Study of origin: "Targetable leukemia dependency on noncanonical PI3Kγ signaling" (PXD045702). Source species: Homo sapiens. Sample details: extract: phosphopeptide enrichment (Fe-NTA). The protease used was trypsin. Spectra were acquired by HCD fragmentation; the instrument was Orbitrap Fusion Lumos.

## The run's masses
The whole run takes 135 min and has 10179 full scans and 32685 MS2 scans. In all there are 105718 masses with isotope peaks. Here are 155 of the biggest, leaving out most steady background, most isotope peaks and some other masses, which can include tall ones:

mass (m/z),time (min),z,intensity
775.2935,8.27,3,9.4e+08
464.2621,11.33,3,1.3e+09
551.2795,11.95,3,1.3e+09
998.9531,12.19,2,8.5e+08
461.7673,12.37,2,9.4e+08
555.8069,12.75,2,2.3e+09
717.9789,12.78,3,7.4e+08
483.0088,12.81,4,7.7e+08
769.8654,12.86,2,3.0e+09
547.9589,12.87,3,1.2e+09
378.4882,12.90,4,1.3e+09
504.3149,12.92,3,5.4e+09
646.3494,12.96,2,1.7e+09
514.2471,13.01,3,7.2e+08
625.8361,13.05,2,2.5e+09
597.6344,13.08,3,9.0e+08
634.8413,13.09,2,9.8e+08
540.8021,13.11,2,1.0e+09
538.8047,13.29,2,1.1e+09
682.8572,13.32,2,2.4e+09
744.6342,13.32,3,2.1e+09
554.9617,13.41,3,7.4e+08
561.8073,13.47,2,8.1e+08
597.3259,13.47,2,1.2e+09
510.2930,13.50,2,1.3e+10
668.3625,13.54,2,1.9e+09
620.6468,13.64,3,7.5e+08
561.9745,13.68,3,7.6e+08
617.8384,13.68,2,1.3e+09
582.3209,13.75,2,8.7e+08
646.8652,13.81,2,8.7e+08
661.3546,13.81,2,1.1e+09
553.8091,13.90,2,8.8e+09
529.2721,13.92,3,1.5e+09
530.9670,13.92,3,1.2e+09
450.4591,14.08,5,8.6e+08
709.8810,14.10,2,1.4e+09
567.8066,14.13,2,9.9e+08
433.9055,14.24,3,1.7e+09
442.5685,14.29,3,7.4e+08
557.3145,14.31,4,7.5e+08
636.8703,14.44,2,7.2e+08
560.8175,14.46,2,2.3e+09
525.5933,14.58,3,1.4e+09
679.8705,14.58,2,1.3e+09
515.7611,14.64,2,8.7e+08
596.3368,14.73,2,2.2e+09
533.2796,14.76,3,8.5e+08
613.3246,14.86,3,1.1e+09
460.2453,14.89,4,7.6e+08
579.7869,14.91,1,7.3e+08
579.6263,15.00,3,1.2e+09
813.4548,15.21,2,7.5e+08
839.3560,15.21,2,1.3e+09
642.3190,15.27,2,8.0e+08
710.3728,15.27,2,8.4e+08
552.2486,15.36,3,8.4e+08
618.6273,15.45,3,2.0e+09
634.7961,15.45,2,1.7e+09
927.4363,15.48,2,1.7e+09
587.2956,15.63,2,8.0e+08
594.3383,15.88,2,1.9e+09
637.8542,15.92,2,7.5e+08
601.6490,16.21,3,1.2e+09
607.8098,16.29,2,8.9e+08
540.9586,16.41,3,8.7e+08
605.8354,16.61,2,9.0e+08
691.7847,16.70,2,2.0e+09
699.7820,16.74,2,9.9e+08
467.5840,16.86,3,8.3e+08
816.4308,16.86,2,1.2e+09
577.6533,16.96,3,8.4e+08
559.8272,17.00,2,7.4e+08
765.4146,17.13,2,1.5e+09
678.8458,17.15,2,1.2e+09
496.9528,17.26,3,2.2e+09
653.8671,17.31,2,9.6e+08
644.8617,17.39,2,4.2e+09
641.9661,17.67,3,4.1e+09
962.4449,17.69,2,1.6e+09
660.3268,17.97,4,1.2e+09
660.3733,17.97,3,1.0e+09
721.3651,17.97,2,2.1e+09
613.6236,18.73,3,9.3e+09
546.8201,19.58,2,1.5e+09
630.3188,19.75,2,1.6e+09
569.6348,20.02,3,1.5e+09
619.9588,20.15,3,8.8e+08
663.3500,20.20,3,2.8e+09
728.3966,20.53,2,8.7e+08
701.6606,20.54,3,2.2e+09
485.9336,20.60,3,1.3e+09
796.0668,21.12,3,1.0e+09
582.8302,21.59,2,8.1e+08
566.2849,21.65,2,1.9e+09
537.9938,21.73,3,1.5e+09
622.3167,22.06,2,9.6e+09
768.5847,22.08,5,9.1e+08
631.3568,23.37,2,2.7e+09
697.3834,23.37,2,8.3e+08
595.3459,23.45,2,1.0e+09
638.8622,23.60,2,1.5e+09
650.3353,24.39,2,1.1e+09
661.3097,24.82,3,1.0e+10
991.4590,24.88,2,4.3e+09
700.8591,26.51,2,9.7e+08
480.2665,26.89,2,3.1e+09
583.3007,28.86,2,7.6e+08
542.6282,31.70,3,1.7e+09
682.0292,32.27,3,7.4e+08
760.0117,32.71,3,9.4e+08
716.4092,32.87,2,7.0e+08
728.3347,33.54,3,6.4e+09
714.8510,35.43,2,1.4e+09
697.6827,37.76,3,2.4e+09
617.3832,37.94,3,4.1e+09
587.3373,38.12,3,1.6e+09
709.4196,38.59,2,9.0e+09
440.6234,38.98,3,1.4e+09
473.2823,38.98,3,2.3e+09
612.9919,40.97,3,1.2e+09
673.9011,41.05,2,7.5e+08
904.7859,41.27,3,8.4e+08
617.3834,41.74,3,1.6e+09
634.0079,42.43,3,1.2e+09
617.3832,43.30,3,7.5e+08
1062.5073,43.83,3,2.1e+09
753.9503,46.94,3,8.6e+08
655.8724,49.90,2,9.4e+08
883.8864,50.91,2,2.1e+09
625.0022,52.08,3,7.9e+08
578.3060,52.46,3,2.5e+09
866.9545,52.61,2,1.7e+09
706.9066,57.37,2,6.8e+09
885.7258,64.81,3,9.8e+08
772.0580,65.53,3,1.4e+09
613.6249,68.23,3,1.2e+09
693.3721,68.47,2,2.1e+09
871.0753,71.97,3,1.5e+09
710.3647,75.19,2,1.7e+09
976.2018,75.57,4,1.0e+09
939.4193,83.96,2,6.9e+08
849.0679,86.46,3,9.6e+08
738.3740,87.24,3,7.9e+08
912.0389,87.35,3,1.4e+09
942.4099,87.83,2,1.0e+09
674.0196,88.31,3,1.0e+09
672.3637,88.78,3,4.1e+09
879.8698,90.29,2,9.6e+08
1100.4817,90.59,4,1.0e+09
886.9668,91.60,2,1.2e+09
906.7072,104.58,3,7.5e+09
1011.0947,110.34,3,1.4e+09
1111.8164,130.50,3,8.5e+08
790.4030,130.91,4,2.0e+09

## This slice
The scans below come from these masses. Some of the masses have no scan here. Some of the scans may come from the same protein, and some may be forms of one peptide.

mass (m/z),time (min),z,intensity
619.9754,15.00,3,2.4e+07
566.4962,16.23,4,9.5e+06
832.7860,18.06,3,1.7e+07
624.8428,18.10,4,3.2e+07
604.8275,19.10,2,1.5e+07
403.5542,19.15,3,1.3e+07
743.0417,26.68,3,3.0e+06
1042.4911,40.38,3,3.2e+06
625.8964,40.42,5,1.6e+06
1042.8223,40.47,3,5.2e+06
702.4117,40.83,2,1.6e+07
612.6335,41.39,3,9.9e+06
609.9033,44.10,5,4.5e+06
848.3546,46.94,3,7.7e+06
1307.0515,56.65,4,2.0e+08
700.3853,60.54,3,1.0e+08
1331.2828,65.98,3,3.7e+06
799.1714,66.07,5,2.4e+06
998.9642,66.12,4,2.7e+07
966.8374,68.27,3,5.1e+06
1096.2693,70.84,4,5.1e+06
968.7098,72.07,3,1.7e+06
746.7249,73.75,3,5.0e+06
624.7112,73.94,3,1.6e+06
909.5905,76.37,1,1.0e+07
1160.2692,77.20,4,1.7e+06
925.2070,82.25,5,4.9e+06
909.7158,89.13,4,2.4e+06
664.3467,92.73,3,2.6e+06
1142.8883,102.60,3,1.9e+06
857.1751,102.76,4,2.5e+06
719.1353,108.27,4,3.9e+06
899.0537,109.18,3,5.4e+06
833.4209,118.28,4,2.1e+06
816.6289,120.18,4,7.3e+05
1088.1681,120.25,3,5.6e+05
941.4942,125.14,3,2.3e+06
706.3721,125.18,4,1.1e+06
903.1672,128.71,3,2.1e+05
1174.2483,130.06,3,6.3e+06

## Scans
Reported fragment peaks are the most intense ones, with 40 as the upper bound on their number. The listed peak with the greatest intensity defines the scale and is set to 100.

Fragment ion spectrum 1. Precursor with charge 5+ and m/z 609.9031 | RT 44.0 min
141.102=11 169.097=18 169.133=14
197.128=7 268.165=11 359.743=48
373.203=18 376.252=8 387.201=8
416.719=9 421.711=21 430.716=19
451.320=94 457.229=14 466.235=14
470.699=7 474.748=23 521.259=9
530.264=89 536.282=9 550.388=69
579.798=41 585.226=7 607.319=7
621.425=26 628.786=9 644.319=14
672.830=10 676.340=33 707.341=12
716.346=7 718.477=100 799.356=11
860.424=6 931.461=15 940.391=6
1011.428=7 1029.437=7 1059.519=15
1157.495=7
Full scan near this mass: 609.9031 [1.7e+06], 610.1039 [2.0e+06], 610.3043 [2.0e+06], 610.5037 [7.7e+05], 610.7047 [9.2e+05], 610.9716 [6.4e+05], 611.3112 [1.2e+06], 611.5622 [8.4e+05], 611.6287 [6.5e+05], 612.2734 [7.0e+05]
Marked peaks:
451.32 y1+
550.39 y2+
621.43 y3+
718.48 y4+
359.74 y4++
376.25 b1+
536.28 b2+
607.32 b3+
1029.44 b7+
1157.50 b8+
676.34 b4-H3PO4+
860.42 b6-H3PO4+
940.39 b6-H2O+
931.46 b7-H3PO4+
1011.43 b7-H2O+
1059.52 b8-H3PO4+
141.10 int(PA-CO)
169.10 int(PA)
169.13 int(PV-CO)
197.13 int(PV)
268.17 int(PVA)
Call: (tmtpro)-AC(cam)AS(ph)PSAQVEGSPVAGSDGSQPAVK(tmtpro)
Probability: 0.90
Protein: Leucine-rich repeat and WD repeat-containing protein 1 (LRWD1, Q9UFC0)

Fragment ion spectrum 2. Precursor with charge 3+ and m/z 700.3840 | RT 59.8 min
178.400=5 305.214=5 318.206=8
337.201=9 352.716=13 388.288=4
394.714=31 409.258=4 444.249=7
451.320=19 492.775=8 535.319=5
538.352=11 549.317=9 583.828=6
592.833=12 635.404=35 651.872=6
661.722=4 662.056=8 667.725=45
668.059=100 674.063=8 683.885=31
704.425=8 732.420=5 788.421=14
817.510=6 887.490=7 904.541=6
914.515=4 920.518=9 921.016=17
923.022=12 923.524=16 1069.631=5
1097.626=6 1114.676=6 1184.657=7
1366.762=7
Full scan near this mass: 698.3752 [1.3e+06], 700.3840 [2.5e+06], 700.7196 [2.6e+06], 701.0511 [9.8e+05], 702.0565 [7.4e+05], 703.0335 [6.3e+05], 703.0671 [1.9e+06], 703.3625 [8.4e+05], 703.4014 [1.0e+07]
Marked peaks:
451.32 y1+
538.35 y2+
635.40 y3+
318.21 y3++
337.20 b3++
788.42 b4+
394.71 b4++
887.49 b5+
444.25 b5++
492.78 b6++
1097.63 b7+
549.32 b7++
1184.66 b8+
592.83 b8++
704.43 y4-H3PO4+
352.72 y4-H3PO4++
817.51 y5-H3PO4+
409.26 y5-H3PO4++
904.54 y6-H3PO4+
1114.68 y8-H3PO4+
583.83 b8-H2O++
1366.76 b10-H3PO4+
683.89 b10-H3PO4++
1069.63 a7+
667.73 precursor-H3PO4+++
305.21 whole tag
668.06 precursor-H3PO4+++ isotope
Call: (tmtpro)-RPDDVPLSLS(ph)PSK(tmtpro)
Probability: 0.99
Protein: Leucine-rich repeat and WD repeat-containing protein 1 (LRWD1, Q9UFC0)

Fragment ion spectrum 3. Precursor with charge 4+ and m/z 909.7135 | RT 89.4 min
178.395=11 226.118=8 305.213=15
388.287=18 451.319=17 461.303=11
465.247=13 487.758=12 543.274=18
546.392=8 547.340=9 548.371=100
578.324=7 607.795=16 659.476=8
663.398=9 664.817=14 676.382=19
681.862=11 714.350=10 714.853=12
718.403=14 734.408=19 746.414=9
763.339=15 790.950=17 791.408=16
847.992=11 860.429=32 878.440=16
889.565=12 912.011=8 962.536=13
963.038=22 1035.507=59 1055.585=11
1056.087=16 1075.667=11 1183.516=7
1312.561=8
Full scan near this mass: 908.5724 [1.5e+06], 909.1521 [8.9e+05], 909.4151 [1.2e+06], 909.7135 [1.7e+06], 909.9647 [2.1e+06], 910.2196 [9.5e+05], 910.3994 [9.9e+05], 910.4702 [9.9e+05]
Marked peaks:
451.32 y1+
548.37 y2+
663.40 y3+
1035.51 y6+
734.41 y7++
790.95 y8++
912.01 y10++
962.54 y11++
1055.59 y13++
547.34 b2+
676.38 b3+
791.41 b4+
1183.52 b7+
1312.56 b8+
860.43 b5-H3PO4+
226.12 int(PQ)
546.39 int(IK(tmtpro))
659.48 int(IIK(tmtpro))
305.21 whole tag
963.04 y11++ isotope
1056.09 y13++ isotope
Call: (tmtpro)-ELEDS(ph)PQENVSVTEIIK(tmtpro)PC(cam)DDPK(tmtpro) via the M+1 peak
Probability: 0.98
Protein: DnaJ homolog subfamily C member 21 (DNAJC21, Q5F1R6)

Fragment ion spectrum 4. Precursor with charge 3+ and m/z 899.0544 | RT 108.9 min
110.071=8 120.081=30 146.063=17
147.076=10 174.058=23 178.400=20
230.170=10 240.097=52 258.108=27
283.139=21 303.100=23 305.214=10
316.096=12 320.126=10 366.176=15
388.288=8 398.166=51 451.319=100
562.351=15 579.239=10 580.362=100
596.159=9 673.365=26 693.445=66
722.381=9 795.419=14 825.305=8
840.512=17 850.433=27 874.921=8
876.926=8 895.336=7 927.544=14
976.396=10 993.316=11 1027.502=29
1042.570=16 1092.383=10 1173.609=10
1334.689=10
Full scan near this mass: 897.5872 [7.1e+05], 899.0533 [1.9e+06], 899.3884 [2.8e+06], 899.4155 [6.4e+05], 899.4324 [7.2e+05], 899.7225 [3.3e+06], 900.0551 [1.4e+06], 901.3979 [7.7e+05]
Marked peaks:
451.32 y1+
580.36 y2+
693.45 y3+
840.51 y4+
927.54 y5+
1042.57 y6+
1173.61 y7+
174.06 b1+
303.10 b2+
562.35 y2-H2O+
146.06 a1+
240.10 int(EQ-H2O)
258.11 int(EQ)
283.14 int(QPG)
398.17 int(PGQD)
596.16 int(PTS(ph)DD)
120.08 Imm-F
305.21 whole tag
Call: (ac)-MEQPGQDPTS(ph)DDVMDSFLEK(tmtpro)
Probability: 0.65
Other contenders: (ac)-MEQPGQDPT(ph)SDDVMDSFLEK(tmtpro), 0.25
Protein: Tetratricopeptide repeat protein 4 (TTC4, O95801)

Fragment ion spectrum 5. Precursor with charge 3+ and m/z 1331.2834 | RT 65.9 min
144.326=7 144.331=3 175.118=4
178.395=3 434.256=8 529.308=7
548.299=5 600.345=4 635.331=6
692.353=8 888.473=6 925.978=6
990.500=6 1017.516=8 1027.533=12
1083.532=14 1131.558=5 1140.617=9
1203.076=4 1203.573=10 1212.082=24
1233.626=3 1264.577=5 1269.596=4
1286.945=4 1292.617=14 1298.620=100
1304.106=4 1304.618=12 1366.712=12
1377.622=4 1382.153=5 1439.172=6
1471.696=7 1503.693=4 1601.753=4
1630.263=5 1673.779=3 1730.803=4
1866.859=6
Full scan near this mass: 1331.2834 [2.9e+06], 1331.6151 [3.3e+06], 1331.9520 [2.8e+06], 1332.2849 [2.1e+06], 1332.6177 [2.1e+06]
Marked peaks:
175.12 y1+
529.31 y5+
600.35 y6+
1027.53 y10+
1140.62 y11+
1366.71 y13+
925.98 y17++
990.50 y18++
1083.53 y20++
1212.08 y22++
1269.60 y23++
434.26 b1+
548.30 b2+
635.33 b3+
692.35 b4+
888.47 b6+
1017.52 b7+
1131.56 b8+
1203.08 y22-H2O++
1203.57 y22-NH3++
1304.11 y24-H3PO4++
1382.15 y26-H3PO4++
1439.17 y27-H3PO4++
1503.69 y28-H3PO4++
1601.75 y30-H3PO4++
1630.26 y31-H3PO4++
1673.78 y32-H3PO4++
1730.80 y33-H3PO4++
1471.70 b12-H3PO4+
1264.58 b21-H3PO4++
1377.62 b23-H3PO4++
1298.62 precursor-H3PO4+++
1304.62 y24-H3PO4++ isotope
Call: (tmtpro)-ENSGPVENGVS(ph)DQEGEEQAREPELPC(cam)GLAPAVSR
Probability: 0.99
Protein: Gem-associated protein 5 (GEMIN5, Q8TEQ6)

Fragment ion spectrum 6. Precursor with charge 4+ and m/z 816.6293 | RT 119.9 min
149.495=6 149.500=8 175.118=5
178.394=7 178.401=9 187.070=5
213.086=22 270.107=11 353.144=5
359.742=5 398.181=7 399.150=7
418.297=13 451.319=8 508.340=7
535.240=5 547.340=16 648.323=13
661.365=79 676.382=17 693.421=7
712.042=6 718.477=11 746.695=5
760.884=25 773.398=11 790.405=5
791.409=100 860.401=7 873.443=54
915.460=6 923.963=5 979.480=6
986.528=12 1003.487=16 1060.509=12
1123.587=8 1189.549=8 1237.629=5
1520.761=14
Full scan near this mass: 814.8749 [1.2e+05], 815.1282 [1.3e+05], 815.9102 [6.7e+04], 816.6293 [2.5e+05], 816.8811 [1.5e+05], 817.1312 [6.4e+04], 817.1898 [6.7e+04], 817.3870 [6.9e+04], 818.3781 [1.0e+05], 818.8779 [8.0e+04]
Marked peaks:
175.12 y1+
661.37 y5+
873.44 y7+
986.53 y8+
1123.59 y9+
1237.63 y10+
1520.76 y12+
760.88 y12++
418.30 b1+
547.34 b2+
676.38 b3+
791.41 b4+
1003.49 b6+
1060.51 b7+
1189.55 b8+
923.96 y16-H3PO4++
773.40 b4-H2O+
187.07 int(GE)
213.09 int(DP)
270.11 int(PDG)
398.18 int(PWN)
399.15 int(PDGE)
535.24 int(PWNH)
648.32 int(PWNHL)
Call: (tmtpro)-LEEDPDGEEGS(ph)SIPWNHLPDPEIFR via the M+1 peak
Probability: 0.50
Other contenders: (tmtpro)-LEEDPDGEEGSS(ph)IPWNHLPDPEIFR via the M+1 peak, 0.45
Protein: Zinc finger protein 24 (ZNF24, P17028)

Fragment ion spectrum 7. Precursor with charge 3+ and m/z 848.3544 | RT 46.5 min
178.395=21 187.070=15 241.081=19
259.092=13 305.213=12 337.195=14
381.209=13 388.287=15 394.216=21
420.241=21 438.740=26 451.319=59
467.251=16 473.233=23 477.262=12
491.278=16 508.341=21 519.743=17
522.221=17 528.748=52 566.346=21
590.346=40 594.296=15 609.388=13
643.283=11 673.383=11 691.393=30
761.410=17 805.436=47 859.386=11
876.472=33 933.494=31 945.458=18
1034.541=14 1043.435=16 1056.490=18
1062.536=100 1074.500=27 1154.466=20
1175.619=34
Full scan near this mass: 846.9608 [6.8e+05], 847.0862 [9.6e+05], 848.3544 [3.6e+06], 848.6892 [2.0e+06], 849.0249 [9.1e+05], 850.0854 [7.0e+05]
Marked peaks:
451.32 y1+
566.35 y2+
420.24 b1+
477.26 b2+
590.35 b3+
691.39 b4+
805.44 b5+
876.47 b6+
933.49 b7+
1062.54 b8+
1175.62 b9+
859.39 y5-H3PO4+
673.38 b4-H2O+
1034.54 a8+
187.07 int(GE)
305.21 whole tag
Call: (tmtpro)-DGLTNAGELES(ph)DS(ph)GS(ph)DK(tmtpro)
Probability: 0.95
Protein: Polycomb complex protein BMI-1 (BMI1, P35226)

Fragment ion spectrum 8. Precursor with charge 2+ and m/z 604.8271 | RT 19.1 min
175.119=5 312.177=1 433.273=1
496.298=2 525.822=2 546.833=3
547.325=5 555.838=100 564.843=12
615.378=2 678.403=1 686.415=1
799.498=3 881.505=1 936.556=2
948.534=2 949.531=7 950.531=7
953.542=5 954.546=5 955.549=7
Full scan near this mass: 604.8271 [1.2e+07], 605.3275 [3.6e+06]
Marked peaks:
175.12 y1+
312.18 y2+
496.30 y4+
433.27 b1+
678.40 y6-H3PO4+
615.38 b3-H3PO4+
686.42 b4-H3PO4+
799.50 b5-H3PO4+
936.56 b6-H3PO4+
555.84 precursor-H3PO4++
Call: (tmtpro)-QLS(ph)ALHR
Probability: 0.99
Protein: Large ribosomal subunit protein eL15 (RPL15, P61313)

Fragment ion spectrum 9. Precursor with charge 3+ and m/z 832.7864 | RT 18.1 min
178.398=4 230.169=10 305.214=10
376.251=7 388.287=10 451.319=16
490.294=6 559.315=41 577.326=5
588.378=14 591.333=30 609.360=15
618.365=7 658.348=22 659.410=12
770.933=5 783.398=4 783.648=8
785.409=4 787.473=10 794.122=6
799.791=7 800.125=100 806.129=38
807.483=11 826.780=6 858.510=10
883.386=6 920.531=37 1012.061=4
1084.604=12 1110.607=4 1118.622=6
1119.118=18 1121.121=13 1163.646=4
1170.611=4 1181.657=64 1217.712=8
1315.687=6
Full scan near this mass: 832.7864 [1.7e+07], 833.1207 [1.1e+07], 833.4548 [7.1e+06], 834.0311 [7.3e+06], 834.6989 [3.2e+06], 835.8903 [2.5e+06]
Marked peaks:
451.32 y1+
588.38 y2+
659.41 y3+
787.47 y5+
858.51 y6+
1084.60 y8+
1181.66 y9+
591.33 y9++
807.48 y10++
920.53 y12++
376.25 b1+
490.29 b2+
883.39 b5+
1315.69 b6+
658.35 b6++
1163.65 y9-H2O+
1012.06 y14-H3PO4++
559.32 b3-H3PO4+
785.41 b5-H3PO4+
1217.71 b6-H3PO4+
609.36 b6-H3PO4++
770.93 b9-H3PO4++
800.13 precursor-H3PO4+++
826.78 precursor-H2O+++
305.21 whole tag
Call: (tmtpro)-ANS(ph)PEK(tmtpro)PPEAGAAHK(tmtpro)
Probability: 0.99
Protein: Leucine-rich repeat and WD repeat-containing protein 1 (LRWD1, Q9UFC0)

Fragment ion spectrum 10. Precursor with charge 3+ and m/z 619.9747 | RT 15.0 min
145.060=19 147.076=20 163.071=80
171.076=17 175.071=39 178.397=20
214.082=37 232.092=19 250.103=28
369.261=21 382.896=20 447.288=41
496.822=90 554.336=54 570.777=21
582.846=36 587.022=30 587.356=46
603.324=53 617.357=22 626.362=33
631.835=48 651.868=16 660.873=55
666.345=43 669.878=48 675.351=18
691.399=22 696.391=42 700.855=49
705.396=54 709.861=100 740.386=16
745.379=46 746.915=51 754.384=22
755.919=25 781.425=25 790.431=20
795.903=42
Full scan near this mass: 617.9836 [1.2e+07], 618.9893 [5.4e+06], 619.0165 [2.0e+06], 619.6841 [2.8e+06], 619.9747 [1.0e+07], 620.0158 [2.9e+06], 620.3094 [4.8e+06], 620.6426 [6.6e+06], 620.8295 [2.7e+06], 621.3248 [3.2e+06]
Marked peaks:
163.07 y2+
250.10 y3+
369.26 b1++
603.32 b5++
631.84 b6++
675.35 b7++
754.38 b9++
145.06 y2-H2O+
232.09 y3-H2O+
447.29 b3-H3PO4++
496.82 b4-H3PO4++
554.34 b5-H3PO4++
582.85 b6-H3PO4++
626.36 b7-H3PO4++
666.35 b7-H2O++
669.88 b8-H3PO4++
709.86 b8-H2O++
705.40 b9-H3PO4++
745.38 b9-H2O++
755.92 b10-H3PO4++
795.90 b10-H2O++
147.08 int(SS-CO)
175.07 int(SS)
Call: (tmtpro)-K(tmtpro)SS(ph)VN(deam)GSSATSSG
Probability: 0.60
Protein: Polycomb complex protein BMI-1 (BMI1, P35226), if the peptide is right

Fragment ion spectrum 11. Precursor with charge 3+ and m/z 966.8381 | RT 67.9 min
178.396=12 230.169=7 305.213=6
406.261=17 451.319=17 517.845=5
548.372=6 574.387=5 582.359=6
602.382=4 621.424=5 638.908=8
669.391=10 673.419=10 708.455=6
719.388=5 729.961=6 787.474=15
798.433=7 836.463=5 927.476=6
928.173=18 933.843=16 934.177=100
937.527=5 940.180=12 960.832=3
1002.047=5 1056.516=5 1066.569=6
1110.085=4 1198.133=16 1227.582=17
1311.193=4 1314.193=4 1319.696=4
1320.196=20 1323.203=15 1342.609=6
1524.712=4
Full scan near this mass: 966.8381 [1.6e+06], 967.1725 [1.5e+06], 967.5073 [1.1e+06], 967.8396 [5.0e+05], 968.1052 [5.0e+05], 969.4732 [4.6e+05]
Marked peaks:
451.32 y1+
582.36 y2+
669.39 y3+
798.43 y4+
927.48 y5+
1056.52 y6+
1227.58 y8+
1342.61 y9+
406.26 b1+
602.38 b3+
517.85 b4++
574.39 b5++
638.91 b6++
836.46 b9++
1524.71 y11-H3PO4+
1198.13 y16-H3PO4++
673.42 b7-H3PO4++
729.96 b8-H3PO4++
787.47 b9-H3PO4++
937.53 b12-H3PO4++
1002.05 b13-H3PO4++
1066.57 b14-H3PO4++
1110.09 b15-H3PO4++
934.18 precursor-H3PO4+++
960.83 precursor-H2O+++
305.21 whole tag
Call: (tmtpro)-TPVK(tmtpro)LES(ph)IDGNEEESMK(tmtpro)
Probability: 0.99
Protein: Gem-associated protein 5 (GEMIN5, Q8TEQ6)

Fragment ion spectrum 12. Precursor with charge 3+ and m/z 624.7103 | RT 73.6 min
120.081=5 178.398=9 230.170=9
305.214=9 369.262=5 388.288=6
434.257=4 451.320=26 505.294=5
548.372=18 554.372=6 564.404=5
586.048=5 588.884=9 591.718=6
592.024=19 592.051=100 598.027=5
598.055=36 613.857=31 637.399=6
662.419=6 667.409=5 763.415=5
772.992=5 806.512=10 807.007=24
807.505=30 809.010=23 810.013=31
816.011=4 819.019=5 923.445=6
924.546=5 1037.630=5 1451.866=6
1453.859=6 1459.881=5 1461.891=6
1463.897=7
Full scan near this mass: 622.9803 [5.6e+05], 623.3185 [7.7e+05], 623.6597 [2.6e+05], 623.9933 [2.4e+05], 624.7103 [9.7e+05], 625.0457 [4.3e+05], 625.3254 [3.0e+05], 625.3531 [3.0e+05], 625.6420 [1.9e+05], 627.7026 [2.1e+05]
Marked peaks:
451.32 y1+
923.45 y5+
369.26 b1++
554.37 b5++
667.41 y3-H3PO4+
924.55 y6-H3PO4+
1037.63 y7-H3PO4+
662.42 b7-H3PO4++
592.05 precursor-H3PO4+++
120.08 Imm-F
305.21 whole tag
Call: (tmtpro)-K(tmtpro)IVASFS(ph)K(tmtpro)
Probability: 0.98
Protein: F-box only protein 21 (FBXO21, O94952)

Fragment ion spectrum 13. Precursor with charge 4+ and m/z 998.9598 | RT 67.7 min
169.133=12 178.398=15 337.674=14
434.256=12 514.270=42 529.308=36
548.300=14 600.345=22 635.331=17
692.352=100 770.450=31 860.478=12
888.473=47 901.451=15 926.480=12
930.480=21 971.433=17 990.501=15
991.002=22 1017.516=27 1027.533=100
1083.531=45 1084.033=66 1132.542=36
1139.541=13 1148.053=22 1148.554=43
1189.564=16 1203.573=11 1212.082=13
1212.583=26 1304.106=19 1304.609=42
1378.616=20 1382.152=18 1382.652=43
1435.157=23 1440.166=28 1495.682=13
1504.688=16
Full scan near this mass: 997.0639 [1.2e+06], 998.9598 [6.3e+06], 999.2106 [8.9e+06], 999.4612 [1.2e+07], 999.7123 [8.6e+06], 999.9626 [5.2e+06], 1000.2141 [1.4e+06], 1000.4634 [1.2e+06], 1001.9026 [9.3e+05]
Compared with scan 5, the neutral mass is about 0.98 Da heavier. Recurring here: scan 5's b6+, b7+, y5+, y6+, y10+, y18++, y20++ and y22++. Shifted by that mass: that scan's b8+ to 1132.54.
Marked peaks:
529.31 y5+
600.35 y6+
770.45 y8+
930.48 y9+
1027.53 y10+
514.27 y10++
990.50 y18++
1083.53 y20++
1148.05 y21++
1212.08 y22++
434.26 b1+
548.30 b2+
635.33 b3+
692.35 b4+
888.47 b6+
1017.52 b7+
1132.54 b8+
1189.56 b9+
1139.54 y21-NH3++
1203.57 y22-NH3++
1304.11 y24-H3PO4++
1382.15 y26-H3PO4++
860.48 a6+
991.00 y18++ isotope
1084.03 y20++ isotope
1148.55 y21++ isotope
1212.58 y22++ isotope
1304.61 y24-H3PO4++ isotope
1382.65 y26-H3PO4++ isotope
Call: (tmtpro)-ENSGPVEN(deam)GVS(ph)DQEGEEQAREPELPC(cam)GLAPAVSR
Probability: 0.90
Protein: Gem-associated protein 5 (GEMIN5, Q8TEQ6)

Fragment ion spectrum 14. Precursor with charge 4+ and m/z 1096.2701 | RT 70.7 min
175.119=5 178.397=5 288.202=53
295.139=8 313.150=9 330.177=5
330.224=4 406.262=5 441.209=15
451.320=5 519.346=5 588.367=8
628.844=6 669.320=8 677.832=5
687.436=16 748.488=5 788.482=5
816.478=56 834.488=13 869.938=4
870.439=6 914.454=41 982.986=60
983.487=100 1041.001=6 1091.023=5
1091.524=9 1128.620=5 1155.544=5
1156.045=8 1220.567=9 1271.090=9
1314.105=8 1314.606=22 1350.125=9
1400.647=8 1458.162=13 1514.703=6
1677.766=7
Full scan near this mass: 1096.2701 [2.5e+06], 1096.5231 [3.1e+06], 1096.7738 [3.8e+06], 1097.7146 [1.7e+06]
Marked peaks:
175.12 y1+
288.20 y2+
869.94 y15++
982.99 y17++
1091.02 y19++
1155.54 y20++
1314.11 y23++
406.26 b1+
519.35 b2+
914.45 b5+
588.37 b3-H3PO4+
687.44 b4-H3PO4+
816.48 b5-H3PO4+
1128.62 b8-H3PO4+
1091.52 precursor-H2O++++
295.14 int(PSQ-H2O)
313.15 int(PSQ)
441.21 int(PSQQ)
669.32 int(PSQQLD)
870.44 y15++ isotope
983.49 y17++ isotope
1156.05 y20++ isotope
1314.61 y23++ isotope
Call: (tmtpro)-TLS(ph)VEPSQQLDTASTEETDPETSQPEPNRPSELDLR via the M+1 peak
Probability: 0.90
Protein: Gem-associated protein 5 (GEMIN5, Q8TEQ6)

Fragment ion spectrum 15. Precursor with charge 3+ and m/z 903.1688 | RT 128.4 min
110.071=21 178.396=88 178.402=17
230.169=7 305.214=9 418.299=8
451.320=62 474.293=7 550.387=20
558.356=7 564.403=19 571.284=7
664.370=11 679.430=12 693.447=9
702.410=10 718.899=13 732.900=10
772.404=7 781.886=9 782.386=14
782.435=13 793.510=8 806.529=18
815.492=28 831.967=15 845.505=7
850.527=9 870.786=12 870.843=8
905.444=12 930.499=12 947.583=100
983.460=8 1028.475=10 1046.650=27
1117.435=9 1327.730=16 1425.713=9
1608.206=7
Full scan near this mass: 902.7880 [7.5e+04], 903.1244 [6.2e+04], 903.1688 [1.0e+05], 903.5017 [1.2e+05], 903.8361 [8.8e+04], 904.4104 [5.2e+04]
Marked peaks:
451.32 y1+
550.39 y2+
793.51 y5+
850.53 y6+
947.58 y7+
474.29 y7++
1046.65 y8+
418.30 b1+
1028.48 b6+
1425.71 b10+
781.89 b11++
558.36 b3-H3PO4+
930.50 b6-H3PO4+
1327.73 b10-H3PO4+
732.90 b11-H3PO4++
782.44 b12-H3PO4++
831.97 b13-H3PO4++
110.07 Imm-H
305.21 whole tag
782.39 b11++ isotope
Call: (tmtpro)-IAS(ph)WADLVNAHVVPGSGVVK(tmtpro)
Probability: 0.99
Protein: Uridine 5'-monophosphate synthase (UMPS, P11172)

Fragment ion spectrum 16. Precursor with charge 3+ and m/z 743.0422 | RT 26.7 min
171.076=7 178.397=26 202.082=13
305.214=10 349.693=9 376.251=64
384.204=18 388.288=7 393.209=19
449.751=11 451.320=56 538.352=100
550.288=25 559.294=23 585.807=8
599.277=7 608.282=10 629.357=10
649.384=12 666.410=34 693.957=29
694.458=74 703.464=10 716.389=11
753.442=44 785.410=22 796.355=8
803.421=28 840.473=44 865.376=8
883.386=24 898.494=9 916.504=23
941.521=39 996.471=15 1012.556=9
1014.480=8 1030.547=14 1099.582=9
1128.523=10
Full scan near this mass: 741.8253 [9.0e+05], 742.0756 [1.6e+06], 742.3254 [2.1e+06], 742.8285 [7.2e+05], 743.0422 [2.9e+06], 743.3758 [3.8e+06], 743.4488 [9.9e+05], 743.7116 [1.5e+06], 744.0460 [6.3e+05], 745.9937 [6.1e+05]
Marked peaks:
451.32 y1+
538.35 y2+
666.41 y3+
753.44 y4+
840.47 y5+
941.52 y6+
1012.56 y7+
1099.58 y8+
376.25 b1+
1014.48 b7+
1128.52 b8+
649.38 y3-NH3+
785.41 y13-H2O++
629.36 b4-H3PO4+
716.39 b5-H3PO4+
796.36 b5-H2O+
803.42 b6-H3PO4+
883.39 b6-H2O+
916.50 b7-H3PO4+
996.47 b7-H2O+
1030.55 b8-H3PO4+
202.08 int(NS)
305.21 whole tag
Call: (tmtpro)-APS(ph)SSSLNSATSSQSK(tmtpro)
Probability: 0.60
Other contenders: (tmtpro)-APSS(ph)SSLNSATSSQSK(tmtpro), 0.30; (tmtpro)-APSSS(ph)SLNSATSSQSK(tmtpro), 0.10
Protein: DnaJ homolog subfamily C member 21 (DNAJC21, Q5F1R6)

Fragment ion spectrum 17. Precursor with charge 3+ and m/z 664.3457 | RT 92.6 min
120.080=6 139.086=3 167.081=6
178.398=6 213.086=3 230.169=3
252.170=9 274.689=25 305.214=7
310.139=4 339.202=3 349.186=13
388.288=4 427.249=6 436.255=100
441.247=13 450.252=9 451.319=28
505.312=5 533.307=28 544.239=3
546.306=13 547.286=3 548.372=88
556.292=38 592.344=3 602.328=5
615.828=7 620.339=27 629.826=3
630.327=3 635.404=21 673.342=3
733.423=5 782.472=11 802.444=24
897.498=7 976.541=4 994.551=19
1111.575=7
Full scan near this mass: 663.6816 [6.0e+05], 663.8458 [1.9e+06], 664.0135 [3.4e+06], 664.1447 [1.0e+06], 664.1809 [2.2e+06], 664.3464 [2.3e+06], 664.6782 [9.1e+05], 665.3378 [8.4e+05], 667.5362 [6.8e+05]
Marked peaks: none
Call: unidentified

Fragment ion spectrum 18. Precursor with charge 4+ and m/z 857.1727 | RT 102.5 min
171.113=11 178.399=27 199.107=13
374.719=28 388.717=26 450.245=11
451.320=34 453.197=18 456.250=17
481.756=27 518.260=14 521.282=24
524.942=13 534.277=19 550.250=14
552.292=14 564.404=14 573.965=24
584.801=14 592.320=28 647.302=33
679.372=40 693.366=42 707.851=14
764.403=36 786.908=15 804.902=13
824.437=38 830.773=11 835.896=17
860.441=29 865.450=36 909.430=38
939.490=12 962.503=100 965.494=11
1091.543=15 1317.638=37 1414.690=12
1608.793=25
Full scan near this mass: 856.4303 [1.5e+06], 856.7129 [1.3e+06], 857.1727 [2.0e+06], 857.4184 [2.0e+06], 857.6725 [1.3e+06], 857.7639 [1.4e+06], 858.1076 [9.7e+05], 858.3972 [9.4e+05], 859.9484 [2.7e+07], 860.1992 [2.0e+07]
Marked peaks:
450.25 y4+
521.28 y5+
592.32 y6+
693.37 y7+
764.40 y8+
865.45 y9+
962.50 y10+
481.76 y10++
1091.54 y11+
1317.64 y13+
1414.69 y14+
707.85 y14++
1608.79 y16+
804.90 y16++
835.90 b12++
909.43 b13++
679.37 b4-H3PO4+
939.49 b6-H3PO4+
786.91 b12-H3PO4++
860.44 b13-H3PO4++
171.11 int(VA)
199.11 int(TP)
453.20 int(PPEE)
518.26 int(PPPPE)
550.25 int(PPPEE)
552.29 int(PVAHF)
647.30 int(PPPPEE)
Call: (tmtpro)-SAFS(ph)PYQTPVAHFPPPPEEPTATAAFGAR
Probability: 0.80
Other contenders: (tmtpro)-S(ph)AFSPYQTPVAHFPPPPEEPTATAAFGAR, 0.15
Protein: Histone-lysine N-methyltransferase SETD1B (SETD1B, Q9UPS6)

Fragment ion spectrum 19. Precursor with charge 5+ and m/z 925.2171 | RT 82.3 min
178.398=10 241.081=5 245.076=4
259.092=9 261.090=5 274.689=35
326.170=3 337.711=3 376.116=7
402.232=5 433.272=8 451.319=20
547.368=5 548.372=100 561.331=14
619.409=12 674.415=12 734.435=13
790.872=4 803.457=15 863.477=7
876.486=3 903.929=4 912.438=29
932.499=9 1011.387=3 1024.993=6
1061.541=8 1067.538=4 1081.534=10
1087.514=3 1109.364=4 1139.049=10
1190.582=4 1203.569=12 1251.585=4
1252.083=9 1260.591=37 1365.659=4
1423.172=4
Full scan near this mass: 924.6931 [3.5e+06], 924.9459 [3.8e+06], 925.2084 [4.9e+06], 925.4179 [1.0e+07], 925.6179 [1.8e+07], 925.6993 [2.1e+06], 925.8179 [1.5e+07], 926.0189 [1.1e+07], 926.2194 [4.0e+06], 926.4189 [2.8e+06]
Marked peaks:
451.32 y1+
548.37 y2+
274.69 y2++
619.41 y3+
734.44 y4+
863.48 y5+
433.27 b1+
561.33 b2+
674.42 b3+
803.46 b4+
932.50 b5+
1061.54 b6+
1190.58 b7+
912.44 b12++
1024.99 b14++
1081.53 b15++
1139.05 b16++
1203.57 b17++
1260.59 b18++
1365.66 b20++
1423.17 b21++
903.93 b12-NH3++
1251.59 b18-H2O++
1252.08 b18-NH3++
241.08 int(EE-H2O)
245.08 int(DE)
259.09 int(EE)
261.09 int(EM)
326.17 int(PLD)
376.12 int(MED)
Call: (tmtpro)-QQLEEEEENFSRPQIDENPLDDNS(ph)EEEMEDAPK(tmtpro)
Probability: 0.99
Protein: DnaJ homolog subfamily C member 21 (DNAJC21, Q5F1R6)

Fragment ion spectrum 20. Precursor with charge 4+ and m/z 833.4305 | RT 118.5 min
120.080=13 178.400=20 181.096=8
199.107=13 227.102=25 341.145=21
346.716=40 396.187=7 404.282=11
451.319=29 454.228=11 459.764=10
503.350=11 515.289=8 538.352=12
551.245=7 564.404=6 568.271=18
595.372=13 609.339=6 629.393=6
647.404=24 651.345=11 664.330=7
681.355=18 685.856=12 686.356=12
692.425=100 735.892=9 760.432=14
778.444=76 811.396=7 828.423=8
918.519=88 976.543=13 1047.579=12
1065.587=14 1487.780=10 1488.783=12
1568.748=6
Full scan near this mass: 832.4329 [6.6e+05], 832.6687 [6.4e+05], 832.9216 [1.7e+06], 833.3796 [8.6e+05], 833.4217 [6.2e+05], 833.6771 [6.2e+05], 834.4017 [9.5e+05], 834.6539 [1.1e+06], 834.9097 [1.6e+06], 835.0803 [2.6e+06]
Marked peaks:
451.32 y1+
538.35 y2+
595.37 y3+
692.43 y4+
346.72 y4++
918.52 y6+
459.76 y6++
1065.59 y7+
404.28 b1+
503.35 b2+
647.40 b4+
778.44 b5+
976.54 b7+
1047.58 b8+
629.39 b4-H2O+
1487.78 b14-H3PO4+
181.10 int(PT-H2O)
199.11 int(PT)
227.10 int(PE)
341.15 int(PEN)
454.23 int(PENL)
568.27 int(PENLN)
681.36 int(PENLNL)
120.08 Imm-F
1488.78 b14-H3PO4+ isotope
Call: (tmtpro)-VVGSMPTAGS(ph)AGSVPENLNLFPEPGSK(tmtpro)
Probability: 0.85
Other contenders: (tmtpro)-VVGSMPTAGSAGS(ph)VPENLNLFPEPGSK(tmtpro), 0.10
Protein: Stromal membrane-associated protein 2 (SMAP2, Q8WU79)

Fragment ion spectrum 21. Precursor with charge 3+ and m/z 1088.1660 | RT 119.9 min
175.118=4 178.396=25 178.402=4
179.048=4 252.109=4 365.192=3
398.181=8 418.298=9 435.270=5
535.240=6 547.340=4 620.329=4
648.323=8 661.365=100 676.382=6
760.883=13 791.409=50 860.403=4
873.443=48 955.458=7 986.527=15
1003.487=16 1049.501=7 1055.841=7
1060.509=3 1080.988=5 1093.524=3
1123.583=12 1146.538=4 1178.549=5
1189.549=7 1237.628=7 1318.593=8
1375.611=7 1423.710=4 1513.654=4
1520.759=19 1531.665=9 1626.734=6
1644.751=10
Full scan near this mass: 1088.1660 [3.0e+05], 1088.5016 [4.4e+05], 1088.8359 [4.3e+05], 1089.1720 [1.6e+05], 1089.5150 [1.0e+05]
Marked peaks:
175.12 y1+
435.27 y3+
661.37 y5+
873.44 y7+
986.53 y8+
1123.58 y9+
1237.63 y10+
1423.71 y11+
1520.76 y12+
760.88 y12++
418.30 b1+
547.34 b2+
676.38 b3+
791.41 b4+
1003.49 b6+
1060.51 b7+
1189.55 b8+
1318.59 b9+
1375.61 b10+
1531.67 b12-H3PO4+
1644.75 b13-H3PO4+
1146.54 b18-H3PO4++
252.11 int(NH)
365.19 int(NHL)
398.18 int(PWN)
535.24 int(PWNH)
648.32 int(PWNHL)
Call: (tmtpro)-LEEDPDGEEGSS(ph)IPWNHLPDPEIFR
Probability: 0.60
Other contenders: (tmtpro)-LEEDPDGEEGS(ph)SIPWNHLPDPEIFR, 0.40
Protein: Zinc finger protein 24 (ZNF24, P17028)

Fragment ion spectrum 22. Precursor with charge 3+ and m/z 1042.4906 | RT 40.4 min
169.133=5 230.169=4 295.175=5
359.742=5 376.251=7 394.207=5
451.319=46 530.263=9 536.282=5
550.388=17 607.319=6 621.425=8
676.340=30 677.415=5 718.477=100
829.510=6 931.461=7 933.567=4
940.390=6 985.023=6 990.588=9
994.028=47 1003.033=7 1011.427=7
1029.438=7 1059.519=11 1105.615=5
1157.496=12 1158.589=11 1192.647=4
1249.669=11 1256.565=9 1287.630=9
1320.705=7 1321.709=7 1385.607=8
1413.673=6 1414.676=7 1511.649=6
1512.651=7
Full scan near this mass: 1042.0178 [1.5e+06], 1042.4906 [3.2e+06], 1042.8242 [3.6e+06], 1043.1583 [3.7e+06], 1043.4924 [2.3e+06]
Against scan 1, this peptide measures about 79.97 Da heavier. Recurring here: scan 1's b3+, b7+, b8+, y1+, y2+, y3+, y4+ and y4++.
Marked peaks:
451.32 y1+
550.39 y2+
621.43 y3+
718.48 y4+
359.74 y4++
933.57 y6+
990.59 y7+
1105.62 y8+
1192.65 y9+
1249.67 y10+
1320.71 y11+
376.25 b1+
536.28 b2+
607.32 b3+
1029.44 b7+
1157.50 b8+
1256.57 b9+
1385.61 b10+
829.51 y5-NH3+
676.34 b4-H3PO4+
940.39 b6-H2O+
931.46 b7-H3PO4+
1011.43 b7-H2O+
1059.52 b8-H3PO4+
1158.59 b9-H3PO4+
1287.63 b10-H3PO4+
1511.65 b12-H3PO4+
1321.71 y11+ isotope
1512.65 b12-H3PO4+ isotope
Call: (tmtpro)-AC(cam)AS(ph)PSAQVEGS(ph)PVAGSDGSQPAVK(tmtpro)
Probability: 0.99
Protein: Leucine-rich repeat and WD repeat-containing protein 1 (LRWD1, Q9UFC0)

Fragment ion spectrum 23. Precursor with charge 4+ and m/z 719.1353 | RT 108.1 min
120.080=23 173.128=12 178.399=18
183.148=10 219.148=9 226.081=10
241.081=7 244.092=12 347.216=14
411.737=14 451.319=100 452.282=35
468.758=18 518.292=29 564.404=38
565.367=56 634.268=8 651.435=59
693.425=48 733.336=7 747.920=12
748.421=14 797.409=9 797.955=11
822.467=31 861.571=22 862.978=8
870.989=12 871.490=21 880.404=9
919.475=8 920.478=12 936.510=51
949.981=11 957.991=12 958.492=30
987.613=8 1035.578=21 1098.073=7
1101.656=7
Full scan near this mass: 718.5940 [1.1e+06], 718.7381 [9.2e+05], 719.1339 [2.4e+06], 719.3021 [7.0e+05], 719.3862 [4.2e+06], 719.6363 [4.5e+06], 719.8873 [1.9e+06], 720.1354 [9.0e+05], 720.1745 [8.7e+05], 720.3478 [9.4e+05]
Marked peaks:
451.32 y1+
564.40 y2+
651.44 y3+
861.57 y5+
452.28 b1+
565.37 b2+
693.43 b3+
822.47 b4+
936.51 b5+
1035.58 b6+
987.61 y7-H3PO4+
1101.66 y8-H3PO4+
747.92 y12-H3PO4++
870.99 y14-H3PO4++
919.48 b5-NH3+
957.99 b15-H3PO4++
226.08 int(EN-H2O)
244.09 int(EN)
120.08 Imm-F
748.42 y12-H3PO4++ isotope
871.49 y14-H3PO4++ isotope
Call: (tmtpro)-FIQENVFVAANHNGS(ph)PLSIK(tmtpro)
Probability: 0.99
Protein: Uridine 5'-monophosphate synthase (UMPS, P11172)

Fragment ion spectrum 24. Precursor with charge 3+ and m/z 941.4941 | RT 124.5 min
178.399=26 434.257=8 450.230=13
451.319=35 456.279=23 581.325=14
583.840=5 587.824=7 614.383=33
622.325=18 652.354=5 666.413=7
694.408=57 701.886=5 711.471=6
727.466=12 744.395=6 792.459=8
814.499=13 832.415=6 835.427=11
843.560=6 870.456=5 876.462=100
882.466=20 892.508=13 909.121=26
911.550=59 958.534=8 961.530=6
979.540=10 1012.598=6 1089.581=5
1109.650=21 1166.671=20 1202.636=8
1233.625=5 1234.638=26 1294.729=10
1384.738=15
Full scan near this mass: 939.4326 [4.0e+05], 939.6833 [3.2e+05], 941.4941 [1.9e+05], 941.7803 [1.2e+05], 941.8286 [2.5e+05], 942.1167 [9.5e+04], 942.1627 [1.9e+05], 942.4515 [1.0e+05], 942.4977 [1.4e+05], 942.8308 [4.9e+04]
Marked peaks:
451.32 y1+
614.38 y2+
727.47 y3+
814.50 y4+
911.55 y5+
456.28 y5++
1012.60 y6+
1109.65 y7+
1166.67 y8+
583.84 y8++
1294.73 y10+
434.26 b1+
581.33 b2+
694.41 b3+
892.51 b5+
979.54 b6+
961.53 b6-H2O+
1234.64 b8-H3PO4+
666.41 a3+
Call: (tmtpro)-EFLPTSWS(ph)PVGAGPTPSLYK(tmtpro)
Probability: 0.98
Protein: RNA polymerase II-associated protein 1 (RPAP1, Q9BWH6)

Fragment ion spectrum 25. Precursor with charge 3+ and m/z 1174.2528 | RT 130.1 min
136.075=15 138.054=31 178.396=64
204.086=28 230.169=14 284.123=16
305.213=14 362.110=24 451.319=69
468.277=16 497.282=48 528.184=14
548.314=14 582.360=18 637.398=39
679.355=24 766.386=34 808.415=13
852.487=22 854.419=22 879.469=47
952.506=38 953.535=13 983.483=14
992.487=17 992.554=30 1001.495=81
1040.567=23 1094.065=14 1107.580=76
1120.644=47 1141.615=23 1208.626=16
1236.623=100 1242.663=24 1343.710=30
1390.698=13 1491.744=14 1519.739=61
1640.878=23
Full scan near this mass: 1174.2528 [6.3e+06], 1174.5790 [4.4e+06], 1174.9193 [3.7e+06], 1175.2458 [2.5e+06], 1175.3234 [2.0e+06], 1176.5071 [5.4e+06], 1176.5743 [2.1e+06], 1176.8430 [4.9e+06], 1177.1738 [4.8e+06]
Marked peaks:
451.32 y1+
637.40 y2+
852.49 y4+
953.54 y5+
1040.57 y6+
1141.62 y7+
1242.66 y8+
1343.71 y9+
1640.88 y12+
1001.50 y15++
548.31 b2+
679.36 b3+
766.39 b4+
879.47 b5+
992.55 b6+
1107.58 b7+
1236.62 b8+
1390.70 b10+
1519.74 b11+
952.51 y15-H3PO4++
992.49 y15-H2O++
1094.07 y18-H3PO4++
1208.63 a8+
1491.74 a11+
284.12 int(EPG)
362.11 int(PPS(ph))
305.21 whole tag
Call: (tmtpro)-GWMSILDEPGEPPS(ph)PSLTTTSTSQWK(tmtpro)
Probability: 0.85
Protein: TRIO and F-actin-binding protein (TRIOBP, Q9H2D6)

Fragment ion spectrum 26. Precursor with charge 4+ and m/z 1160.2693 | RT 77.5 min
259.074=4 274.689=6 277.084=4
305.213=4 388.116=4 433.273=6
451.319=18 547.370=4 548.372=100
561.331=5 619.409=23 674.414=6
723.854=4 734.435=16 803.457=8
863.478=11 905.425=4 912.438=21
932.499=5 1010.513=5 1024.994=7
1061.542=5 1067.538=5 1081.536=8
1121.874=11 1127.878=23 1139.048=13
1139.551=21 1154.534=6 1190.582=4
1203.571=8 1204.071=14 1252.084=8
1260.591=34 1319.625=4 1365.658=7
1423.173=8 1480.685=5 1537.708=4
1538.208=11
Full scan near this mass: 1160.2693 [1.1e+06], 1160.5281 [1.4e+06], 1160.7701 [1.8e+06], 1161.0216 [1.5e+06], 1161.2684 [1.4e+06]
Compared with scan 19, this peptide measures about 16.00 Da heavier. The peaks in common include that scan's b20++, b21++, y1+, y2+, y2++, y3+, y4+ and y5+.
Marked peaks:
451.32 y1+
548.37 y2+
274.69 y2++
619.41 y3+
734.44 y4+
863.48 y5+
1010.51 y6+
1139.55 y7+
433.27 b1+
561.33 b2+
674.41 b3+
803.46 b4+
932.50 b5+
1061.54 b6+
1190.58 b7+
1319.63 b8+
912.44 b12++
1024.99 b14++
1081.54 b15++
1139.05 b16++
1203.57 b17++
1260.59 b18++
1365.66 b20++
1423.17 b21++
1480.69 b22++
1537.71 b23++
1252.08 b18-NH3++
259.07 int(EM(ox)-H2O)
277.08 int(EM(ox))
305.21 whole tag
1204.07 b17++ isotope
1538.21 b23++ isotope
Call: (tmtpro)-QQLEEEEENFSRPQIDENPLDDNS(ph)EEEM(ox)EDAPK(tmtpro)
Probability: 0.99
Protein: DnaJ homolog subfamily C member 21 (DNAJC21, Q5F1R6)

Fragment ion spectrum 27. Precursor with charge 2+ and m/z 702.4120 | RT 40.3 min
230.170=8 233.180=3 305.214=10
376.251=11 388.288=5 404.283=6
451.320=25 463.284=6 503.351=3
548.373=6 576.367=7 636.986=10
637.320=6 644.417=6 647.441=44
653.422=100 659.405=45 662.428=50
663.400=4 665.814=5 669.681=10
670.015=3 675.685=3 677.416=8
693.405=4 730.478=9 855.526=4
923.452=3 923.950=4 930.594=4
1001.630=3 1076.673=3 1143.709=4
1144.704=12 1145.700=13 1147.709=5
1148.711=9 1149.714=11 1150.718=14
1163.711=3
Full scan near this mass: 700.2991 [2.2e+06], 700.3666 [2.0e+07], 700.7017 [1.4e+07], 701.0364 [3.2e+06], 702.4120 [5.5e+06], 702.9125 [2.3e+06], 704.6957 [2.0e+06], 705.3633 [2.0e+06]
Marked peaks:
451.32 y1+
647.44 y3+
376.25 b1+
463.28 b2+
576.37 b3+
730.48 y4-H3PO4+
930.59 y6-H3PO4+
659.41 b4-H3PO4+
855.53 b6-H3PO4+
548.37 a3+
653.42 precursor-H3PO4++
693.41 precursor-H2O++
305.21 whole tag
Call: (tmtpro)-ASLT(ph)PVK(tmtpro)
Probability: 0.65
Other contenders: (tmtpro)-ASIT(ph)PVK(tmtpro), 0.35
Protein: Histone-lysine N-methyltransferase SETD1B (SETD1B, Q9UPS6) (or a close relative)

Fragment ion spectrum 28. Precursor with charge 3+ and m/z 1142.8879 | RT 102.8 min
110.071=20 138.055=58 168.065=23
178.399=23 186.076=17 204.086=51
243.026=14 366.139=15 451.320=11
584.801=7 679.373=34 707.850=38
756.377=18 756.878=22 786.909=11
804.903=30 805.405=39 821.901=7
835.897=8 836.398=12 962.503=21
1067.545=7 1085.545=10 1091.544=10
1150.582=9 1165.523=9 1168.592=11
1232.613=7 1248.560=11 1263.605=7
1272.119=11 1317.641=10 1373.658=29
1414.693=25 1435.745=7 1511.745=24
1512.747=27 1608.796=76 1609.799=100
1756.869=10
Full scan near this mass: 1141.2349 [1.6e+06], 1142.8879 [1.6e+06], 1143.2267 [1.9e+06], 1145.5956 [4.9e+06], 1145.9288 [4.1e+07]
Marked peaks:
962.50 y10+
1091.54 y11+
1317.64 y13+
1414.69 y14+
707.85 y14++
1511.75 y15+
756.38 y15++
1608.80 y16+
804.90 y16++
1165.52 b7+
835.90 b12++
679.37 b4-H3PO4+
1067.55 b7-H3PO4+
1168.59 b8-H3PO4+
1248.56 b8-H2O+
1435.75 b11-H3PO4+
786.91 b12-H3PO4++
110.07 Imm-H
756.88 y15++ isotope
805.41 y16++ isotope
836.40 b12++ isotope
1512.75 y15+ isotope
1609.80 y16+ isotope
Call: (tmtpro)-SAFS(ph)PYQTPVAHFPPPPEEPTATAAFGAR via the M+1 peak
Probability: 0.75
Other contenders: (tmtpro)-S(ph)AFSPYQTPVAHFPPPPEEPTATAAFGAR via the M+1 peak, 0.15
Protein: Histone-lysine N-methyltransferase SETD1B (SETD1B, Q9UPS6)

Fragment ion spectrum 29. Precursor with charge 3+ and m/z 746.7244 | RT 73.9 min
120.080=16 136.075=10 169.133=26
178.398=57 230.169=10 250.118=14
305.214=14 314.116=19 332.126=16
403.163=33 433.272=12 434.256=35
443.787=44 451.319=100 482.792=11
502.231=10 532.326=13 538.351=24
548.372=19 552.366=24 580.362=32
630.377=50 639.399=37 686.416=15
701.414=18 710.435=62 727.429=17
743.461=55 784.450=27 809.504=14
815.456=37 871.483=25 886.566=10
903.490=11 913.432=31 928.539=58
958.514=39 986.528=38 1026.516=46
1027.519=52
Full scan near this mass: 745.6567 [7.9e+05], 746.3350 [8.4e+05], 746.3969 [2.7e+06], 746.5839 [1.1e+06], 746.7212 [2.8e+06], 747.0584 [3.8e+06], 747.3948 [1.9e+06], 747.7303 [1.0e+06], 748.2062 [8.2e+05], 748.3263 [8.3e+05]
Marked peaks:
451.32 y1+
580.36 y2+
727.43 y3+
784.45 y4+
871.48 y5+
958.51 y6+
434.26 b1+
630.38 b3+
743.46 b4+
903.49 b5+
986.53 b6-H3PO4+
120.08 Imm-F
305.21 whole tag
Call: (tmtpro)-EPVIC(cam)T(ph)PVSSGFEK(tmtpro)
Probability: 0.90
Protein: Gem-associated protein 5 (GEMIN5, Q8TEQ6)

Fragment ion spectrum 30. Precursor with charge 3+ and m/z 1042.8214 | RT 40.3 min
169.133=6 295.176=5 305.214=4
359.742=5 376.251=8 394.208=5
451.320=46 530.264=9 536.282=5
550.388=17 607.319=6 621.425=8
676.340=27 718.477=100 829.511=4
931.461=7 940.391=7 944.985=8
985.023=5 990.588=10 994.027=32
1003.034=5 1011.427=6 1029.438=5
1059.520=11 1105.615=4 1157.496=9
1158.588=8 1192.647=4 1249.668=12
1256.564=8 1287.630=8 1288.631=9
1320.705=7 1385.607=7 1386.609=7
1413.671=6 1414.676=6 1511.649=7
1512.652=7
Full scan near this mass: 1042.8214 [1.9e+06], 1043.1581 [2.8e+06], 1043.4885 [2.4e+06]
Marked peaks:
451.32 y1+
550.39 y2+
621.43 y3+
718.48 y4+
359.74 y4++
990.59 y7+
1105.62 y8+
1192.65 y9+
1249.67 y10+
1320.71 y11+
376.25 b1+
536.28 b2+
607.32 b3+
1029.44 b7+
1157.50 b8+
1256.56 b9+
1385.61 b10+
829.51 y5-NH3+
676.34 b4-H3PO4+
940.39 b6-H2O+
931.46 b7-H3PO4+
1011.43 b7-H2O+
1059.52 b8-H3PO4+
1158.59 b9-H3PO4+
1287.63 b10-H3PO4+
1511.65 b12-H3PO4+
305.21 whole tag
1288.63 b10-H3PO4+ isotope
1386.61 b10+ isotope
1512.65 b12-H3PO4+ isotope
Call: (tmtpro)-AC(cam)AS(ph)PSAQVEGS(ph)PVAGSDGSQPAVK(tmtpro) via the M+1 peak
Probability: 0.99
Protein: Leucine-rich repeat and WD repeat-containing protein 1 (LRWD1, Q9UFC0)

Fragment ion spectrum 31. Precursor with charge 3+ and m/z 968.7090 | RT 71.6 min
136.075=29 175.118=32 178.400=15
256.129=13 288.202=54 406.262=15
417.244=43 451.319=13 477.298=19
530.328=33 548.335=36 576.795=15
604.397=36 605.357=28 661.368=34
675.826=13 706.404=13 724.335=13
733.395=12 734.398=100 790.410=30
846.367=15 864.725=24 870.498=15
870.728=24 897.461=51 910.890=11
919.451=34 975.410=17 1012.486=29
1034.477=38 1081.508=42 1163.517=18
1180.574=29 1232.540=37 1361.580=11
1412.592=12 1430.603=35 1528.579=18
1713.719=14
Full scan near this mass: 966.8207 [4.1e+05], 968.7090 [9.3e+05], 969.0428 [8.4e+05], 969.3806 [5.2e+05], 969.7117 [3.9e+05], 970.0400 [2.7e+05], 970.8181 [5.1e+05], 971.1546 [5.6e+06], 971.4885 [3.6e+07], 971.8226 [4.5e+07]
Marked peaks:
175.12 y1+
288.20 y2+
417.24 y3+
530.33 y4+
661.37 y5+
790.41 y6+
919.45 y7+
1034.48 y8+
1163.52 y9+
406.26 b1+
477.30 b2+
548.34 b3+
605.36 b4+
734.40 b5+
897.46 b6+
1012.49 b7+
1232.54 y10-H3PO4+
1361.58 y11-H3PO4+
1528.58 y12-H3PO4+
1081.51 b8-H3PO4+
1180.57 b9-H3PO4+
706.40 a5+
136.08 Imm-Y
Call: (tmtpro)-TAAGEYDS(ph)VS(ph)ES(ph)EDEEMLEIR
Probability: 0.99
Protein: GTP-binding protein 4 (GTPBP4, Q9BZE4)

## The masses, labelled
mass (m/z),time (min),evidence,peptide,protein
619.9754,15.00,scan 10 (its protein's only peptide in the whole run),(tmtpro)-K(tmtpro)SS(ph)VN(deam)GSSATSSG (uncertain),"BMI1, if the peptide is right (rests on one peptide)"
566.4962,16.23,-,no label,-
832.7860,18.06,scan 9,(tmtpro)-ANS(ph)PEK(tmtpro)PPEAGAAHK(tmtpro),LRWD1
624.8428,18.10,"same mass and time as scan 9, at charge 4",(tmtpro)-ANS(ph)PEK(tmtpro)PPEAGAAHK(tmtpro),LRWD1
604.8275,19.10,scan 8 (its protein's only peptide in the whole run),(tmtpro)-QLS(ph)ALHR,RPL15 (rests on one peptide)
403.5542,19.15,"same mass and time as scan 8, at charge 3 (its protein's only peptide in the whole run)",(tmtpro)-QLS(ph)ALHR,RPL15 (rests on one peptide)
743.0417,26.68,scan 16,(tmtpro)-APS(ph)SSSLNSATSSQSK(tmtpro) (site uncertain),DNAJC21
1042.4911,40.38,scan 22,(tmtpro)-AC(cam)AS(ph)PSAQVEGS(ph)PVAGSDGSQPAVK(tmtpro),LRWD1
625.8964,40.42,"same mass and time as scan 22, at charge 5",(tmtpro)-AC(cam)AS(ph)PSAQVEGS(ph)PVAGSDGSQPAVK(tmtpro),LRWD1
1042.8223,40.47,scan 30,(tmtpro)-AC(cam)AS(ph)PSAQVEGS(ph)PVAGSDGSQPAVK(tmtpro) via the M+1 peak,LRWD1
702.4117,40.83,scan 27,(tmtpro)-ASLT(ph)PVK(tmtpro) (I or L uncertain),SETD1B (or a close relative)
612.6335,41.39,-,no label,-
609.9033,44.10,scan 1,(tmtpro)-AC(cam)AS(ph)PSAQVEGSPVAGSDGSQPAVK(tmtpro),LRWD1
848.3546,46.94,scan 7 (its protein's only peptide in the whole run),(tmtpro)-DGLTNAGELES(ph)DS(ph)GS(ph)DK(tmtpro),BMI1 (rests on one peptide)
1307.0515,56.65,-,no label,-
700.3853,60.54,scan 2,(tmtpro)-RPDDVPLSLS(ph)PSK(tmtpro),LRWD1
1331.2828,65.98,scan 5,(tmtpro)-ENSGPVENGVS(ph)DQEGEEQAREPELPC(cam)GLAPAVSR,GEMIN5
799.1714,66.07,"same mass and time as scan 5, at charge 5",(tmtpro)-ENSGPVENGVS(ph)DQEGEEQAREPELPC(cam)GLAPAVSR,GEMIN5
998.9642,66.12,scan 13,(tmtpro)-ENSGPVEN(deam)GVS(ph)DQEGEEQAREPELPC(cam)GLAPAVSR,GEMIN5
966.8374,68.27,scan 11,(tmtpro)-TPVK(tmtpro)LES(ph)IDGNEEESMK(tmtpro),GEMIN5
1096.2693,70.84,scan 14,(tmtpro)-TLS(ph)VEPSQQLDTASTEETDPETSQPEPNRPSELDLR via the M+1 peak,GEMIN5
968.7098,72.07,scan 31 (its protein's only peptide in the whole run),(tmtpro)-TAAGEYDS(ph)VS(ph)ES(ph)EDEEMLEIR,GTPBP4 (rests on one peptide)
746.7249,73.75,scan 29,(tmtpro)-EPVIC(cam)T(ph)PVSSGFEK(tmtpro),GEMIN5
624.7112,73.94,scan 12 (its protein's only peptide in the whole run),(tmtpro)-K(tmtpro)IVASFS(ph)K(tmtpro),FBXO21 (rests on one peptide)
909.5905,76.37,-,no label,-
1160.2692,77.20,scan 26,(tmtpro)-QQLEEEEENFSRPQIDENPLDDNS(ph)EEEM(ox)EDAPK(tmtpro),DNAJC21
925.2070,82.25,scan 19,(tmtpro)-QQLEEEEENFSRPQIDENPLDDNS(ph)EEEMEDAPK(tmtpro),DNAJC21
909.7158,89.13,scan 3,(tmtpro)-ELEDS(ph)PQENVSVTEIIK(tmtpro)PC(cam)DDPK(tmtpro) via the M+1 peak,DNAJC21
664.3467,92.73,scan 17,no label,-
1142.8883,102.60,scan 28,(tmtpro)-SAFS(ph)PYQTPVAHFPPPPEEPTATAAFGAR via the M+1 peak (site uncertain),SETD1B
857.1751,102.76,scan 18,(tmtpro)-SAFS(ph)PYQTPVAHFPPPPEEPTATAAFGAR (site uncertain),SETD1B
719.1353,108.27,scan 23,(tmtpro)-FIQENVFVAANHNGS(ph)PLSIK(tmtpro),UMPS
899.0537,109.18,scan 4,(ac)-MEQPGQDPTS(ph)DDVMDSFLEK(tmtpro) (site uncertain),TTC4
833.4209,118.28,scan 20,(tmtpro)-VVGSMPTAGS(ph)AGSVPENLNLFPEPGSK(tmtpro) (site uncertain),SMAP2
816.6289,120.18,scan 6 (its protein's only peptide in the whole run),(tmtpro)-LEEDPDGEEGS(ph)SIPWNHLPDPEIFR via the M+1 peak (site uncertain),ZNF24 (rests on one peptide)
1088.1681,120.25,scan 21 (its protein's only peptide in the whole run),(tmtpro)-LEEDPDGEEGSS(ph)IPWNHLPDPEIFR (site uncertain),ZNF24 (rests on one peptide)
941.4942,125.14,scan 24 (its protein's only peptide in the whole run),(tmtpro)-EFLPTSWS(ph)PVGAGPTPSLYK(tmtpro),RPAP1 (rests on one peptide)
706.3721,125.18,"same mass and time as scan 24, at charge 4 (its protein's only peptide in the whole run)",(tmtpro)-EFLPTSWS(ph)PVGAGPTPSLYK(tmtpro),RPAP1 (rests on one peptide)
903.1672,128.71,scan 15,(tmtpro)-IAS(ph)WADLVNAHVVPGSGVVK(tmtpro),UMPS
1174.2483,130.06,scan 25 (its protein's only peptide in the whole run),(tmtpro)-GWMSILDEPGEPPS(ph)PSLTTTSTSQWK(tmtpro),TRIOBP (rests on one peptide)

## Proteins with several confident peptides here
- Scans 1, 2, 9, 22 and 30: 3 peptides of Leucine-rich repeat and WD repeat-containing protein 1 (LRWD1, Q9UFC0). These scans cover residues 210-224, 234-246 and 248-272 of its 647 residues.
- Scans 3, 16, 19 and 26: 3 peptides of DnaJ homolog subfamily C member 21 (DNAJC21, Q5F1R6). These scans cover residues 347-379, 426-448 and 509-524 of its 531 residues.
- Scans 5, 11, 13, 14 and 29: 4 peptides of Gem-associated protein 5 (GEMIN5, Q8TEQ6). These scans cover residues 751-815 and 1309-1344 of its 1508 residues.
- Scans 15 and 23: 2 peptides of Uridine 5'-monophosphate synthase (UMPS, P11172). These scans cover residues 200-219 and 333-352 of its 480 residues.
- Scans 18, 27 and 28: 2 peptides of Histone-lysine N-methyltransferase SETD1B (SETD1B, Q9UPS6). These scans cover residues 395-423 and 906-912 of its 1966 residues. 1 of the peptides could also come from a close relative.